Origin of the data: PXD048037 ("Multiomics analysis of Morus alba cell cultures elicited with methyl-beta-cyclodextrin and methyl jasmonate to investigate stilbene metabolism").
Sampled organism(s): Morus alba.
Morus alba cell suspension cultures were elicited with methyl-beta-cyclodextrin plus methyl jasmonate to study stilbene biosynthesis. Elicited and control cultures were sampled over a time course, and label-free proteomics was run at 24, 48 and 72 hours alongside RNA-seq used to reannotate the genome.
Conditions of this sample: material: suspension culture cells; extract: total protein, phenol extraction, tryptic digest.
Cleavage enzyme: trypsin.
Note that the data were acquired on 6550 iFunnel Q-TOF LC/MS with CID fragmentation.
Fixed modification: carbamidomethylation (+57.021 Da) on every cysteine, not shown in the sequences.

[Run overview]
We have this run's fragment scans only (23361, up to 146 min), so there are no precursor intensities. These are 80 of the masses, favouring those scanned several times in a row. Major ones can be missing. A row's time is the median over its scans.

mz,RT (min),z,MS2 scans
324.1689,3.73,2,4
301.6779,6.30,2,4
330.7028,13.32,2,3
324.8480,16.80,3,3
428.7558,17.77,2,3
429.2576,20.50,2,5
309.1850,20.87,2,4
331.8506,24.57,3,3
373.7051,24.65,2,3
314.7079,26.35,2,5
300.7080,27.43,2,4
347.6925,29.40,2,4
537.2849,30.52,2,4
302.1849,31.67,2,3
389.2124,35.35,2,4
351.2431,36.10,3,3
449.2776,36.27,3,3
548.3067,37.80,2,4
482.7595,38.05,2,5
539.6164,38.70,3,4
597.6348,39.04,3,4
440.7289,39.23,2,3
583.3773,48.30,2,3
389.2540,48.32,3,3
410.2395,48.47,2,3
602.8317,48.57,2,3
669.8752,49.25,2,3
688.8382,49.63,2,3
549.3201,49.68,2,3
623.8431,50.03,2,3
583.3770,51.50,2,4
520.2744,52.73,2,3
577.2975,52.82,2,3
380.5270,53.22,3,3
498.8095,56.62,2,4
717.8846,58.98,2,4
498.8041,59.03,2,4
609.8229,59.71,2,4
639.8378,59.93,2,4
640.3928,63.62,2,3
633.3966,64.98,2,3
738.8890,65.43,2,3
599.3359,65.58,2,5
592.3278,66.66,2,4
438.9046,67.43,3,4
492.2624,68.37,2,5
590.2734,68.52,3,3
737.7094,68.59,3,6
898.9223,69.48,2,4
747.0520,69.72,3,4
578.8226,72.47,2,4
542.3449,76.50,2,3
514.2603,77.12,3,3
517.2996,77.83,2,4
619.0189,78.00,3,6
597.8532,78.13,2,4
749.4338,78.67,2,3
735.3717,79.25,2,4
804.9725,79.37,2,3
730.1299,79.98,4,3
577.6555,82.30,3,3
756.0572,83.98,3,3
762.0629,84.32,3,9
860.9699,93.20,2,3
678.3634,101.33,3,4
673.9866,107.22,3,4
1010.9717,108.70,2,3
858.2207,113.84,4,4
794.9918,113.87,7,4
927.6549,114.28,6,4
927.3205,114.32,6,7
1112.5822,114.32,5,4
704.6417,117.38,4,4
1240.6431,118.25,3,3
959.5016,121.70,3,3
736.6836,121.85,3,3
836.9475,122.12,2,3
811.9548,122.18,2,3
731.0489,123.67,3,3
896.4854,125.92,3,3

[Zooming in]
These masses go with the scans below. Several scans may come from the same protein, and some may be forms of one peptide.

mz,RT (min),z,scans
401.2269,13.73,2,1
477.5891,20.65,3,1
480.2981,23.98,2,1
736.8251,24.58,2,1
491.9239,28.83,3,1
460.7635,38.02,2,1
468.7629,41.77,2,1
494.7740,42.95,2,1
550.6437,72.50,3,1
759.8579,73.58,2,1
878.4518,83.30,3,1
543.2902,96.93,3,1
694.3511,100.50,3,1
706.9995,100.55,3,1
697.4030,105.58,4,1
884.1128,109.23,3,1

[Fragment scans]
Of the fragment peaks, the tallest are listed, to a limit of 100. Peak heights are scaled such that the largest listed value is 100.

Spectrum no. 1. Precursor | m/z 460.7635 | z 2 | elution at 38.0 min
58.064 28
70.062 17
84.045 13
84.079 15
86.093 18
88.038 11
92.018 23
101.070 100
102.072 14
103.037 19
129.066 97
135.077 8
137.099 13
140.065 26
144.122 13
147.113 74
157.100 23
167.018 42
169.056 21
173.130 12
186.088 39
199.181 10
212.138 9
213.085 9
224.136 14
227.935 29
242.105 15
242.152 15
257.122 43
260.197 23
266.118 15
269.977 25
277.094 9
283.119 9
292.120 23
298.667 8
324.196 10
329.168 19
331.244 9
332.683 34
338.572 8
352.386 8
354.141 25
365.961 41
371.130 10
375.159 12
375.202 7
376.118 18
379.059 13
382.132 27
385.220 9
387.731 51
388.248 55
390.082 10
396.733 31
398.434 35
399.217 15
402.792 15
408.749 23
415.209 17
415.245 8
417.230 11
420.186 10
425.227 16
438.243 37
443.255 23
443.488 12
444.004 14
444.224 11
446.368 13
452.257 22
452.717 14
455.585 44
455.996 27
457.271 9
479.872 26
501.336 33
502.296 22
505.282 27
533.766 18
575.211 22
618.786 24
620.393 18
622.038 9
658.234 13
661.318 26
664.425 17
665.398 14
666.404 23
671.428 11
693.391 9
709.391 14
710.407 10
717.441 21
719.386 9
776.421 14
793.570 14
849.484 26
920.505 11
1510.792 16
Matches:
#1 AGQYLQLK [0.99]
Assignments: a2 at 101.070, b2 at 129.066, y1 at 147.113, y3 at 388.248, b3 at 257.122, y4 at 501.336, y6^2 at 396.733, y7 at 849.484, b6 at 661.318, y2 at 260.197, p-NH3^2 at 452.257, immonium K-NH3 at 84.079, a2 isotope at 102.072, immonium Q-NH3 at 84.045, y5-NH3^2 at 324.196, b4 at 420.186

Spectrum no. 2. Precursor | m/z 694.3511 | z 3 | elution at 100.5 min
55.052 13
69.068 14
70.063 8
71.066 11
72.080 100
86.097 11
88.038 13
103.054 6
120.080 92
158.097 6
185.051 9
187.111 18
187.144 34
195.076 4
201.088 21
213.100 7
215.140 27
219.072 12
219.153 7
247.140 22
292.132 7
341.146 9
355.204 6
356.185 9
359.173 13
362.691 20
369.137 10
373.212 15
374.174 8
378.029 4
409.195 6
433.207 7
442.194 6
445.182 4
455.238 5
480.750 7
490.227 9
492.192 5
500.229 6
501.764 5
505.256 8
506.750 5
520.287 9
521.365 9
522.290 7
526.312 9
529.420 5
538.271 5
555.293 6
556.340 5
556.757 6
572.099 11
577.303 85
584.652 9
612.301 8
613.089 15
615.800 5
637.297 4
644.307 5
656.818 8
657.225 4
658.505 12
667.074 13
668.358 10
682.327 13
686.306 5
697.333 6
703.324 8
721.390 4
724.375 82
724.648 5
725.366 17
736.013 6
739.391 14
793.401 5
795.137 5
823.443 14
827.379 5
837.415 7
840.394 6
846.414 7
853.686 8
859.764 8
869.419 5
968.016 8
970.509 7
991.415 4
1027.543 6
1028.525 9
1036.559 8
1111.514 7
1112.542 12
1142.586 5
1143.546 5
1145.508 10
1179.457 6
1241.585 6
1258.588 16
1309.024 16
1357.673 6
Matches:
#1 ITPNELAEADGFVFGFPTR [0.99]
Assignments: immonium V at 72.080, immonium F at 120.080, y5 at 577.303, y6 at 724.375, a2 at 187.144, b2 at 215.140, internal AE at 201.088, y6^2 at 362.691, y3^2 at 187.111, b12 at 1258.588, y3 at 373.212, y7 at 823.443, b7 at 739.391, immonium D at 88.038, immonium L/I at 86.097, b6 at 668.358, internal PNE at 341.146, y4 at 520.287, immonium P at 70.063, b11 at 1111.514, y8 at 970.509, y3-H2O at 355.204, b13 at 1357.673, b12-NH3 at 1241.585, internal TPNE at 442.194, y9 at 1027.543, b7-H2O at 721.390

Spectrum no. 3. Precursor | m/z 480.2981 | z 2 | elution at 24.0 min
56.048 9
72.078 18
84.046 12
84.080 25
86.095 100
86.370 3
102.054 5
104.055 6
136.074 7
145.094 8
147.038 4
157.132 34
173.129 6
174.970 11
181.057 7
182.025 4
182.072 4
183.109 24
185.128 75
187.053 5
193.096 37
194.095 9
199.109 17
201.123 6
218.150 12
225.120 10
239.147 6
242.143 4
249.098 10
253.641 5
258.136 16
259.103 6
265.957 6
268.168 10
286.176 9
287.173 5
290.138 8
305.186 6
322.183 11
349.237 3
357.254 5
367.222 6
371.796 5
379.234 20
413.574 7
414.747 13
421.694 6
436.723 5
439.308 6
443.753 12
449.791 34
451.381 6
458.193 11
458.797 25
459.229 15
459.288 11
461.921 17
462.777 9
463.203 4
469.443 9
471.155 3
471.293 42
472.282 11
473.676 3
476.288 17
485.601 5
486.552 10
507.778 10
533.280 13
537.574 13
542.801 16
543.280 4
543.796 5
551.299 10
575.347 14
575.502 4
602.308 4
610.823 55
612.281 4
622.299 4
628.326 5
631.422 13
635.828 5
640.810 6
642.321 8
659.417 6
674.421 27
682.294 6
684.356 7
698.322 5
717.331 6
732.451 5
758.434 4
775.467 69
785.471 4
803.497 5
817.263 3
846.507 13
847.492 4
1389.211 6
Matches:
#1 IATVVK(carb)SAK [0.90]
Assignments: immonium L/I at 86.095, b2 at 185.128, y7 at 775.467, p-H2O^2 at 471.293, a2 at 157.132, y6 at 674.421, immonium K-NH3 at 84.080, y7-H2O^2 at 379.234, immonium V at 72.078, y4 at 476.288, y5 at 575.347, y8-H2O^2 at 414.747, y8 at 846.507, y2 at 218.150, b3-H2O at 268.168, b3 at 286.176, y3 at 305.186, y2-NH3 at 201.123, y3-H2O at 287.173, y7-NH3 at 758.434

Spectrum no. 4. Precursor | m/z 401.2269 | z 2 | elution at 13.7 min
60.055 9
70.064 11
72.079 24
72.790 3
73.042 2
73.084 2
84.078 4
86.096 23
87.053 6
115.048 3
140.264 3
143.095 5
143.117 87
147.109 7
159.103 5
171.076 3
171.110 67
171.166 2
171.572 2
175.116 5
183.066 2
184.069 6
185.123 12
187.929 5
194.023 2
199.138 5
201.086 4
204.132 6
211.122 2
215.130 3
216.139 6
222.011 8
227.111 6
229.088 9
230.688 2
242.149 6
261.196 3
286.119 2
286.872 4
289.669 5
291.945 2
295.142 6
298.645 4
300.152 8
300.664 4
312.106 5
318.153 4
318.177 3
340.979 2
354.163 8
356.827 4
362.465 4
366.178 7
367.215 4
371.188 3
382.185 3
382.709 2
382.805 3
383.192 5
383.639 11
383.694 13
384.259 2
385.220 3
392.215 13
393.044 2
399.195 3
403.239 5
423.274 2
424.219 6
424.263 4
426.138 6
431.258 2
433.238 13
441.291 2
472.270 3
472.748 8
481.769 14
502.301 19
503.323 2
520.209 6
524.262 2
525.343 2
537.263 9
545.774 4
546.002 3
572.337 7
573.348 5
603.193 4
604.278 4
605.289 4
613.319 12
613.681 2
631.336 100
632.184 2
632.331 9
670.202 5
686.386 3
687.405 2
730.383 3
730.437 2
Matches:
#1 AVEALNGK [0.95]
Assignments: y6 at 631.336, a2 at 143.117, b2 at 171.110, immonium V at 72.079, immonium L/I at 86.096, y5 at 502.301, p-H2O^2 at 392.215, y6-H2O at 613.319, b3 at 300.152, y1 at 147.109, y2 at 204.132, immonium N at 87.053, internal EA at 201.086, b4 at 371.188, y3 at 318.177, y4 at 431.258, immonium V isotope at 73.084

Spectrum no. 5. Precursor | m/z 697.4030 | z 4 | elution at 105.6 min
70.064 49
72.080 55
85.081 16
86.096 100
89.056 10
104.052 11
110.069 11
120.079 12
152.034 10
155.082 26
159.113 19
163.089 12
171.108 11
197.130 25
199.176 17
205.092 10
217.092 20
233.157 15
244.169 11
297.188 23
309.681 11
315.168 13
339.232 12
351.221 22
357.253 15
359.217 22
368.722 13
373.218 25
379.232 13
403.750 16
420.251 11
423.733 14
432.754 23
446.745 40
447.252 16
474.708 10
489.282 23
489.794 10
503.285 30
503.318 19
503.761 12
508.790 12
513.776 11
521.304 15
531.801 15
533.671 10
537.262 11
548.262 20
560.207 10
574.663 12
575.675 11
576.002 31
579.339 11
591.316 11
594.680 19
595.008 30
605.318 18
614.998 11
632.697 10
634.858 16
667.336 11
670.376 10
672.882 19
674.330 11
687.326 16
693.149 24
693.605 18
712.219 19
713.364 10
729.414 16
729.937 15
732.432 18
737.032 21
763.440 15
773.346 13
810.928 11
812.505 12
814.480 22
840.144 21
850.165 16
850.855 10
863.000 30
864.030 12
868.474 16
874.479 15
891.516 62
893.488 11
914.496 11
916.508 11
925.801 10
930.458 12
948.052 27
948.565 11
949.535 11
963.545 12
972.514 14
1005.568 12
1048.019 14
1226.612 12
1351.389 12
Matches:
#1 THKPLSVELGPGILGTIFDGIQRPLK [0.90]
Assignments: immonium L/I at 86.096, y17^2 at 891.516, immonium V at 72.080, immonium P at 70.064, b8^2 at 446.745, y16^2 at 863.000, b9^2 at 503.285, y18^2 at 948.052, b7-H2O^2 at 373.218, p-NH3^4 at 693.149, y15^2 at 814.480, y12^2 at 672.882, y17^3 at 594.680, y24^3 at 850.165, y13^2 at 729.414, y3 at 357.253, b10^2 at 531.801, b8-H2O at 874.479, b7 at 763.440, immonium F at 120.079, b9 at 1005.568, immonium H at 110.069, y16^3 at 575.675

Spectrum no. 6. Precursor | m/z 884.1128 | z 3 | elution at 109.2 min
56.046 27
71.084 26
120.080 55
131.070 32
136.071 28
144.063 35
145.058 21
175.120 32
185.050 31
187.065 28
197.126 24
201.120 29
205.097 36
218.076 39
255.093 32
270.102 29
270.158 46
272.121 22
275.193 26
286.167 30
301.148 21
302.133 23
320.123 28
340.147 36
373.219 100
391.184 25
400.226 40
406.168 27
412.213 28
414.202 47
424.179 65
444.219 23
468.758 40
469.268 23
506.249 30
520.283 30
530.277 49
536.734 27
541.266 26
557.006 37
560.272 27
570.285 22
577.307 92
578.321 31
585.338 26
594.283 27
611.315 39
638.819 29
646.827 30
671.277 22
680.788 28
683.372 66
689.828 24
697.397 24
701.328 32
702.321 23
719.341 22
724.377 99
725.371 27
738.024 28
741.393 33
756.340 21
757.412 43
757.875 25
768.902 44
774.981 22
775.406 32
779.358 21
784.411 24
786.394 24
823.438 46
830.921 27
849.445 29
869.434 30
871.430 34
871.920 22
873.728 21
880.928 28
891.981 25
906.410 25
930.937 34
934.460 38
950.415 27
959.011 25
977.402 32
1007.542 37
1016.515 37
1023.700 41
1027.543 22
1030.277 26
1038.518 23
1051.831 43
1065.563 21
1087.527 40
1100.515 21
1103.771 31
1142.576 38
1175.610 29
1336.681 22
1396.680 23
Relative to scan 2, the neutral mass is about 569.29 Da heavier. The peaks in common include that scan's y3, y4, y5, y6, y7 and y9. Shifted by that mass: that scan's b2 to 784.411 (b7 here).
Matches:
#1 SDVPK(carb)ITPNELAEADGFVFGFPTR [0.90]
Assignments: y3 at 373.219, y6 at 724.377, y5 at 577.307, b6 at 683.372, immonium F at 120.080, y7 at 823.438, y10 at 1142.576, y1 at 175.120, y4 at 520.283, internal DGF at 320.123, y5-NH3 at 560.272, b7 at 784.411, y13-NH3 at 1396.680, b3 at 302.133, y9 at 1027.543, internal AEA at 272.121, b5 at 570.285

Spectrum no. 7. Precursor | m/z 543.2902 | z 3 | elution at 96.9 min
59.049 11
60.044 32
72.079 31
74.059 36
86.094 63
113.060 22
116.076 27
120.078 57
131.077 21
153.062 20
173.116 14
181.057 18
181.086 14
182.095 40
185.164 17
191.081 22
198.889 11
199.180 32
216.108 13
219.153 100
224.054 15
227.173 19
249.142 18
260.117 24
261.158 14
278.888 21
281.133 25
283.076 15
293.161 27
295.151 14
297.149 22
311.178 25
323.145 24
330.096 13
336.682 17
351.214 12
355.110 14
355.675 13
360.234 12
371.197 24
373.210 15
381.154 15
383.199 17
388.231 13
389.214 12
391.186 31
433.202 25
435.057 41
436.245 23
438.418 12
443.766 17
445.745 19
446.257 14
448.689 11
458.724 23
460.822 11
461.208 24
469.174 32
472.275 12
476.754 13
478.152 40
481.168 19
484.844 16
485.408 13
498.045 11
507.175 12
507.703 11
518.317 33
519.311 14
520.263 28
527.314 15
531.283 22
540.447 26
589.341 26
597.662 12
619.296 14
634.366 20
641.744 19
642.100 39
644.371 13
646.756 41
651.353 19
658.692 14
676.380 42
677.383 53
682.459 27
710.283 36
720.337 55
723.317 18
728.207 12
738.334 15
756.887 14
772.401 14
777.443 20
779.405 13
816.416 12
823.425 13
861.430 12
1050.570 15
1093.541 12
Matches:
#1 VFGEFGTITSAVLMR [0.90]
Assignments: a2 at 219.153, immonium L/I at 86.094, immonium F at 120.078, b7-H2O at 720.337, y6 at 676.380, immonium T at 74.059, y4 at 518.317, immonium S at 60.044, immonium V at 72.079, y5 at 589.341, b4 at 433.202, y7 at 777.443, b7 at 738.334, b6-H2O at 619.296, y7^2 at 389.214

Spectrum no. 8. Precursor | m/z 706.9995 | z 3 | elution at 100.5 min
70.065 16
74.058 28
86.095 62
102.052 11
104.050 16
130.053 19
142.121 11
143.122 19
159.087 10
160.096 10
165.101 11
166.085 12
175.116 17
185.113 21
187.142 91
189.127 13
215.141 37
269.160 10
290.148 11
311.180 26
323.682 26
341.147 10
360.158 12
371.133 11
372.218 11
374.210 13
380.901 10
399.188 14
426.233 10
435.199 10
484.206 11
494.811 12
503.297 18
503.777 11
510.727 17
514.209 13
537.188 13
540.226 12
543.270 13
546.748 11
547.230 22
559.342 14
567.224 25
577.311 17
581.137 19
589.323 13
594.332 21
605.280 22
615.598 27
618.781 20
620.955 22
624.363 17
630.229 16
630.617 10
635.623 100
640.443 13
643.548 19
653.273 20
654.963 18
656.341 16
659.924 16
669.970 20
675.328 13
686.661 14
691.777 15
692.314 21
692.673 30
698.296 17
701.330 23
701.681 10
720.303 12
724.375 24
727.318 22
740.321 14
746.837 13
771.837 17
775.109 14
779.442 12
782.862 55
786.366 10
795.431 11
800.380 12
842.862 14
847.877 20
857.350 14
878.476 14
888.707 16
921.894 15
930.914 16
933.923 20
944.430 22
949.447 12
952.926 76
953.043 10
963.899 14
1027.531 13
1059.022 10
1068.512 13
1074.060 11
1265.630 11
Matches:
#1 ITPNELAEADGFVFGFPTR, carrying a calcium ion in place of two protons (+37.947 Da) at an undetermined site [0.40]
Assignments: y17^3 at 635.623, a2 at 187.142, y17^2 at 952.926, immonium L/I at 86.095, y14^2 at 782.862, b2 at 215.141, y6 at 724.375, p-NH3^3 at 701.330, y17-NH3^2 at 944.430, y5 at 577.311, y1 at 175.116, immonium P at 70.065, y9 at 1027.531, b4 at 426.233, internal PNE at 341.147

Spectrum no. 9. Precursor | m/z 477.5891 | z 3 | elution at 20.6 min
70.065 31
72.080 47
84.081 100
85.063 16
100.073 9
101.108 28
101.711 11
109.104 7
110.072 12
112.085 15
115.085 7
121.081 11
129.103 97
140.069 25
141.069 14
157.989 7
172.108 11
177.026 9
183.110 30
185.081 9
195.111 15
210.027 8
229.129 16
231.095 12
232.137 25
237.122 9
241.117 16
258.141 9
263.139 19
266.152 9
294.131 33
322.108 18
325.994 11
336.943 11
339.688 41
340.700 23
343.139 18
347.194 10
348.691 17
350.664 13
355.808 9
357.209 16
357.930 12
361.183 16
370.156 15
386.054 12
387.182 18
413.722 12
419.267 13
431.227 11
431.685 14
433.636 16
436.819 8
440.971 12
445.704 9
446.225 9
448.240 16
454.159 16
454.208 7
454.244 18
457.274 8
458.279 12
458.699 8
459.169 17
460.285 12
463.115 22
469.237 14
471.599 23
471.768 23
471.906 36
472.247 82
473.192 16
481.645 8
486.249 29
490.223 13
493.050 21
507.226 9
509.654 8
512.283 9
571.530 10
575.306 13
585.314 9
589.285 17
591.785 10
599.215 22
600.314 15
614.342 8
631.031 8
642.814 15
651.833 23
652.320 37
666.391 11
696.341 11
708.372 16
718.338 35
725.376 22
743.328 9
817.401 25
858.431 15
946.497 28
Matches:
#1 KEEVKVEVEEGR [0.99]
Assignments: immonium K-NH3 at 84.081, immonium V at 72.080, p-NH3^3 at 471.906, y6 at 718.338, b4 at 486.249, a1 at 101.108, y7 at 817.401, y2 at 232.137, y11^2 at 651.833, b3 at 387.182, y5 at 589.285, b6-NH3^2 at 348.691, y3 at 361.183, y4-NH3 at 473.192, b2-NH3 at 241.117, b6^2 at 357.209, y11-H2O^2 at 642.814, b3-NH3 at 370.156, b10^2 at 600.314, immonium R-NH3 at 112.085, y4 at 490.223, y6-H2O^2 at 350.664, b10-NH3^2 at 591.785, b2 at 258.141, b5 at 614.342

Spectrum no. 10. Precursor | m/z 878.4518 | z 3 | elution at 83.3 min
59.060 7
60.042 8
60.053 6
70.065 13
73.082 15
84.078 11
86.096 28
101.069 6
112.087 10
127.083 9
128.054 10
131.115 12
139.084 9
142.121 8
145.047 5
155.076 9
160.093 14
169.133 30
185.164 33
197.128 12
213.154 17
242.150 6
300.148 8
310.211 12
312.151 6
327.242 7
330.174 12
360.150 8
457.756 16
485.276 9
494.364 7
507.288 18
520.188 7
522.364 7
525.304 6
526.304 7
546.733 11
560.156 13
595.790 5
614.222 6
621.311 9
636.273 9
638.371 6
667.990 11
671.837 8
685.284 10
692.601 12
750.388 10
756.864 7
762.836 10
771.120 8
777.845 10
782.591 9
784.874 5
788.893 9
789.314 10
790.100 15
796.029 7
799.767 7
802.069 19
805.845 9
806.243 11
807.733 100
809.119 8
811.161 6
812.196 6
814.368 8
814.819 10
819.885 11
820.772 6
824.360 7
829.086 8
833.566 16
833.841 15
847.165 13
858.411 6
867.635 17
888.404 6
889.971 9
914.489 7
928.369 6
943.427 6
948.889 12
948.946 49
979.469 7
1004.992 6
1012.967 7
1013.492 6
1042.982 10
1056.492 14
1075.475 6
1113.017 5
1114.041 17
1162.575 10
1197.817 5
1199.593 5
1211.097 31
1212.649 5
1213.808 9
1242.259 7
Matches:
#1 IVPVLSQPGDDWKGETGYVQAAFR [0.90]
Assignments: y22^3 at 807.733, y17^2 at 948.946, a2 at 185.164, y22^2 at 1211.097, immonium L/I at 86.096, y19^2 at 1056.492, immonium P at 70.065, b3 at 310.211, y21^2 at 1162.575, immonium R-NH3 at 112.087, y18^2 at 1012.967, b5 at 522.364, y20^2 at 1113.017

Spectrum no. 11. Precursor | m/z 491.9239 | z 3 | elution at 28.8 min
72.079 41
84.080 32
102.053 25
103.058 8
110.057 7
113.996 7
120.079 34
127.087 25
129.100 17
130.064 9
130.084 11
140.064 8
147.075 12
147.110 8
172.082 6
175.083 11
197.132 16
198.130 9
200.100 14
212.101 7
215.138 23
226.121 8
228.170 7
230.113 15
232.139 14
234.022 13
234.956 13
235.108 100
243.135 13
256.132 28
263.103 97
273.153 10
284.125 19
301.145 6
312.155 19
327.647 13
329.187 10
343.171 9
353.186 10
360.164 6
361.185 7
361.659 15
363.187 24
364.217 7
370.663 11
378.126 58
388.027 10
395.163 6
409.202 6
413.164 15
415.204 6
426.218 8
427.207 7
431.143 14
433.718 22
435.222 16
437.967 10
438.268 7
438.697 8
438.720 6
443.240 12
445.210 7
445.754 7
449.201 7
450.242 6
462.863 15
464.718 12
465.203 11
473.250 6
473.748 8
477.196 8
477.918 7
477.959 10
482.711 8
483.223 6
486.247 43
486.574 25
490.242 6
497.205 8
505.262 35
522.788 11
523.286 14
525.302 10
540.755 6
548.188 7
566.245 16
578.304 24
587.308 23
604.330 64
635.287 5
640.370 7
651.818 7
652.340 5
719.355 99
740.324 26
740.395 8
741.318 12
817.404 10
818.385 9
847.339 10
Compared with scan 9, this peptide measures about 43.00 Da heavier. Recurring here: scan 9's y2, y3, y7 and y11^2.
Matches:
#1 K(carb)EEVKVEVEEGR [0.85]
Assignments: p-NH3^3 at 486.247, immonium V at 72.079, immonium K-NH3 at 84.080, b4-H2O^2 at 256.132, y10-H2O^2 at 578.304, y10^2 at 587.308, b2-NH3 at 284.125, b3-NH3 at 413.164, y9^2 isotope at 523.286, y2 at 232.139, b7^2 at 443.240, y9^2 at 522.788, b5^2 at 329.187, y7 at 817.404, a2 at 273.153, y3-H2O at 343.171, y3 at 361.185, y11^2 at 651.818, y7^2 at 409.202, y8^2 at 473.250

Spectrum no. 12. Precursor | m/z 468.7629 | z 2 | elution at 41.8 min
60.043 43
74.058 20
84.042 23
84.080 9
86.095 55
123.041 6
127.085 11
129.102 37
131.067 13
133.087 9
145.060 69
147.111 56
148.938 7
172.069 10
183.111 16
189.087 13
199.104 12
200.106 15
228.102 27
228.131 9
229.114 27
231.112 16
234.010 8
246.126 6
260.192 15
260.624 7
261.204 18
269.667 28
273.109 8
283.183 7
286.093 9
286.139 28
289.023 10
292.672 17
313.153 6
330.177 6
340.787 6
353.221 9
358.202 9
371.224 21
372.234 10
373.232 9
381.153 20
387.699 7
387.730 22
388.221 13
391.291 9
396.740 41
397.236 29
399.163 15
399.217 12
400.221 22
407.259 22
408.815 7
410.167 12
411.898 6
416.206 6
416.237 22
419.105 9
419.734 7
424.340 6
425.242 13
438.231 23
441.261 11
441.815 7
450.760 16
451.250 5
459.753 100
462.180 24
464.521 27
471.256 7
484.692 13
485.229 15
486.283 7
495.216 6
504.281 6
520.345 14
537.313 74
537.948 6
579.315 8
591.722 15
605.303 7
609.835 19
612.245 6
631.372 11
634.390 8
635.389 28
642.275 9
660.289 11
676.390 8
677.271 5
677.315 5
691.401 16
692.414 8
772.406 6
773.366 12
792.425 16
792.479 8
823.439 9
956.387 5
Matches:
#1 SGTGNIFIK [0.99]
Assignments: p-H2O^2 at 459.753, b2 at 145.060, y1 at 147.111, immonium L/I at 86.095, a1 at 60.043, y7^2 at 396.740, y1-H2O at 129.102, b3-H2O at 228.102, y8-H2O^2 at 416.237, y7-H2O^2 at 387.730, y3 at 407.259, immonium T at 74.058, y6 at 691.401, y2 at 260.192, b5-H2O at 399.163, y4 at 520.345, y7-NH3^2 at 388.221, y8^2 at 425.242, b8-NH3 at 773.366, b7-NH3 at 660.289, immonium K-NH3 at 84.080, y5 at 634.390, b8-H2O at 772.406, b7 at 677.315

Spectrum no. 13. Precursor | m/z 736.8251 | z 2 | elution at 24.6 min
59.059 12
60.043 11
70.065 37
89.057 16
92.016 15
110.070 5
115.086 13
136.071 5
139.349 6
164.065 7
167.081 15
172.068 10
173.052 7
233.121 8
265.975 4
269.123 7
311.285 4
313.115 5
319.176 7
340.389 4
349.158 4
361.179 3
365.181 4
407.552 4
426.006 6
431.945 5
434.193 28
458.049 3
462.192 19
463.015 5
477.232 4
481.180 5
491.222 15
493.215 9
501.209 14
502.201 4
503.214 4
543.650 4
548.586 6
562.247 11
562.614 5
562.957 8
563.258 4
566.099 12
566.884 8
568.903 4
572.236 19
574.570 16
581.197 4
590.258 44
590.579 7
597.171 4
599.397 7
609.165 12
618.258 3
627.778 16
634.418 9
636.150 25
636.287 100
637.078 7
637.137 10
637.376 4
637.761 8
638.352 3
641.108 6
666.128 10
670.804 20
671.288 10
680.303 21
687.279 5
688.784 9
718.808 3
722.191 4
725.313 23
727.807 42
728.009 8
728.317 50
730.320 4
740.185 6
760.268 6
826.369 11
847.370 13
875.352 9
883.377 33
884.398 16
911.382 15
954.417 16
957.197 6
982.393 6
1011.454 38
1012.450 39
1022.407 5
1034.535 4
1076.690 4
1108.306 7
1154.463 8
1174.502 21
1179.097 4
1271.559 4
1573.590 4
Matches:
#1 GGSPYGAGTYAGDGSR [0.99]
Assignments: y13^2 at 636.287, p-NH3^2 at 728.317, b7 at 590.258, p-H2O^2 at 727.807, y11 isotope at 1012.450, y11 at 1011.454, immonium P at 70.065, y9 at 883.377, y4 at 434.193, y7 at 725.313, y12 at 1174.502, y14-H2O^2 at 670.804, b5 at 462.192, b7-H2O at 572.236, y13-NH3^2 at 627.778, y10 at 954.417, y5 at 491.222, b10 at 911.382, b6-H2O at 501.209, immonium S at 60.043, y8 at 826.369, y6 at 562.247, y14-NH3^2 at 671.288, b13 at 1154.463, y3 at 319.176, y13 at 1271.559, b9-H2O at 730.320

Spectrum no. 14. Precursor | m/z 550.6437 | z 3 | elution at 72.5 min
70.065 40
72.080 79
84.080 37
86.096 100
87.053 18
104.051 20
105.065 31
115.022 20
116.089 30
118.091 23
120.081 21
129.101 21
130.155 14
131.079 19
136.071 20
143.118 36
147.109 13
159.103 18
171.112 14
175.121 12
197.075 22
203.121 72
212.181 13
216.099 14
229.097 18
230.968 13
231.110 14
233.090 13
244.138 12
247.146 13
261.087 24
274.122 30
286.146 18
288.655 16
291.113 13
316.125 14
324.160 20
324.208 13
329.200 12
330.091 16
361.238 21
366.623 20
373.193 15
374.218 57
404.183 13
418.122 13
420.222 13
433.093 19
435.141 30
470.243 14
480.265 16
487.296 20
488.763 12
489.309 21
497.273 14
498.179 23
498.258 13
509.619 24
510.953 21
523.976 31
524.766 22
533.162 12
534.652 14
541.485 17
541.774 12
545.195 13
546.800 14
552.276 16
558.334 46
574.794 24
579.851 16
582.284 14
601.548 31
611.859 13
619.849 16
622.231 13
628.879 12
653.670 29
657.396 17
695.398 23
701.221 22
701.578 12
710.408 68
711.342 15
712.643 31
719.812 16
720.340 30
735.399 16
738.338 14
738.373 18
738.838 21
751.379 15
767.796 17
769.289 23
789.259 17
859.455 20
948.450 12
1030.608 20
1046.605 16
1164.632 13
Matches:
#1 MVFNKPLYVALAQR [0.99]
Assignments: immonium L/I at 86.096, immonium V at 72.080, a2 at 203.121, y12^2 at 710.408, y3 at 374.218, y5 at 558.334, immonium P at 70.065, immonium K-NH3 at 84.080, immonium F at 120.081, y4 at 487.296, immonium M at 104.051, y9 at 1030.608, y2-NH3 at 286.146, y6 at 657.396, y10^2 at 579.851, b9^2 at 546.800, b8^2 at 497.273, y6^2 at 329.200, y1 at 175.121

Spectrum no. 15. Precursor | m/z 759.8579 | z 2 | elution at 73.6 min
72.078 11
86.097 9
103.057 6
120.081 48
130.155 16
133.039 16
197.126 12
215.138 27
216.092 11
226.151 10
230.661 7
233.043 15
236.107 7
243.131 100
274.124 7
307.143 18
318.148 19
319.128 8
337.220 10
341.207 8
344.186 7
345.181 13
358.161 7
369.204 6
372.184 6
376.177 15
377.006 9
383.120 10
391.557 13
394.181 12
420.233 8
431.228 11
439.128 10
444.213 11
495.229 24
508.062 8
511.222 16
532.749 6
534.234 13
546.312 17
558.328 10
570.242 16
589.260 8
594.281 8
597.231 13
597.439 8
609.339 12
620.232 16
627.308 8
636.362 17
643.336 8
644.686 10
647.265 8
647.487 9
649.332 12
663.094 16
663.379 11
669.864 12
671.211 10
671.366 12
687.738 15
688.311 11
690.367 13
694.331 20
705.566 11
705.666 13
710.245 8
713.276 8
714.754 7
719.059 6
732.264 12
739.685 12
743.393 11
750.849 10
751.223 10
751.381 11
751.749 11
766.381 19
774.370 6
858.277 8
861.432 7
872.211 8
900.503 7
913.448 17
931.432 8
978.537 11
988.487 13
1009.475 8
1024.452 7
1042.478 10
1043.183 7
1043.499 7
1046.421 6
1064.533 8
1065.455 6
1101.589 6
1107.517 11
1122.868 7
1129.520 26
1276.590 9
Matches:
#1 ELFSEFGTITSCK [0.99]
Assignments: b2 at 243.131, immonium F at 120.081, a2 at 215.138, y10 at 1129.520, y4 at 495.229, y7 at 766.381, y2 at 307.143, y8 at 913.448, internal FSEF at 511.222, y3 at 394.181, b10-H2O at 1107.517, y9 at 1042.478, p-H2O^2 at 750.849, immonium L/I at 86.097, y11 at 1276.590, b3-H2O at 372.184

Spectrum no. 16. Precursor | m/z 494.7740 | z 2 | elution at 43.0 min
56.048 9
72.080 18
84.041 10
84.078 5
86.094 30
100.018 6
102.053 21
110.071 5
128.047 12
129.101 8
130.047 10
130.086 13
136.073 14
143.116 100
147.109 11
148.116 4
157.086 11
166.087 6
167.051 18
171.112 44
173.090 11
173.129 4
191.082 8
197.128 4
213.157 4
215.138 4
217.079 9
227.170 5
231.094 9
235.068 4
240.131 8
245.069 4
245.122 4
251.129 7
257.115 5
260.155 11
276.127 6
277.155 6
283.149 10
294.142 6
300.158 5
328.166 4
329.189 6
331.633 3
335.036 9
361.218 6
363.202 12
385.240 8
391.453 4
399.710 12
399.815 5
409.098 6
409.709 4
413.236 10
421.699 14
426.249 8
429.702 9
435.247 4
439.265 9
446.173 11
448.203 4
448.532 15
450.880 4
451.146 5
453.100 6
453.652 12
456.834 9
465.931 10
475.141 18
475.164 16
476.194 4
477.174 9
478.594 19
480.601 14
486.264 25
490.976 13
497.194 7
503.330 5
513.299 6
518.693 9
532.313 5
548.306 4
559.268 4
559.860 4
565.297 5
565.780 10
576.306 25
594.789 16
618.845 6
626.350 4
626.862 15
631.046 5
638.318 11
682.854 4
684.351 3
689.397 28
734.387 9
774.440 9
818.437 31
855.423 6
Matches:
#1 GLEINVSTR [0.90]
Assignments: a2 at 143.116, b2 at 171.112, y7 at 818.437, immonium L/I at 86.094, y6 at 689.397, p-NH3^2 at 486.264, y5 at 576.306, immonium V at 72.080, y3 at 363.202, b4 at 413.236, b3 at 300.158, b6 at 626.350

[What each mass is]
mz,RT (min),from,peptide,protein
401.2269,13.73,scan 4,AVEALNGK,Polyadenylate-binding protein (W9SEC5)
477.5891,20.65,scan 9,KEEVKVEVEEGR,Uncharacterized protein (W9T1P1)
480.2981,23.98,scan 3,IATVVK(carb)SAK,60S acidic ribosomal protein P1-1 (W9RA28)
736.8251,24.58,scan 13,GGSPYGAGTYAGDGSR,NAD(P)H dehydrogenase (quinone) (W9SHP8)
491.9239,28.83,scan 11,K(carb)EEVKVEVEEGR,Uncharacterized protein (W9T1P1)
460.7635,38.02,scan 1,AGQYLQLK,Fruit protein (W9R2Q3)
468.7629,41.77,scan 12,SGTGNIFIK,Polyadenylate-binding protein (W9SEC5)
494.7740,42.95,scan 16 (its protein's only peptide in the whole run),GLEINVSTR,VQ domain-containing protein (W9RSU9) (rests on one peptide)
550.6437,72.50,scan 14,MVFNKPLYVALAQR,Polyadenylate-binding protein (W9SEC5)
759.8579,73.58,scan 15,ELFSEFGTITSCK,Polyadenylate-binding protein (W9SEC5)
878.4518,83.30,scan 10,IVPVLSQPGDDWKGETGYVQAAFR,Fruit protein (W9R2Q3)
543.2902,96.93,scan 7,VFGEFGTITSAVLMR,Polyadenylate-binding protein (W9SEC5)
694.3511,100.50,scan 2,ITPNELAEADGFVFGFPTR,NAD(P)H dehydrogenase (quinone) (W9SHP8)
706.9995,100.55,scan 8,ITPNELAEADGFVFGFPTR with a calcium ion in place of two protons (+37.947 Da); the site is not settled (only a guess),"NAD(P)H dehydrogenase (quinone) (W9SHP8), if the peptide is right"
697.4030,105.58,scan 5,THKPLSVELGPGILGTIFDGIQRPLK,V-type proton ATPase catalytic subunit A (W9S238)
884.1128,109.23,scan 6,SDVPK(carb)ITPNELAEADGFVFGFPTR,NAD(P)H dehydrogenase (quinone) (W9SHP8)

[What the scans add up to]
- Scans 1 and 10: 2 peptides of Fruit protein (L484_025863, W9R2Q3, Morus notabilis). These scans cover residues 96-103 and 232-255 of its 281 residues.
- Scans 2, 6 and 13: 3 peptides of NAD(P)H dehydrogenase (quinone) (L484_002936, W9SHP8, Morus notabilis). These scans cover residues 58-81 and 160-175 of its 203 residues. Scan 8 may belong here too.
- Scans 4, 7, 12, 14 and 15: 5 peptides of Polyadenylate-binding protein (L484_002253, W9SEC5, Morus notabilis). These scans cover residues 113-121, 226-240, 263-270, 328-340 and 374-387 of its 639 residues.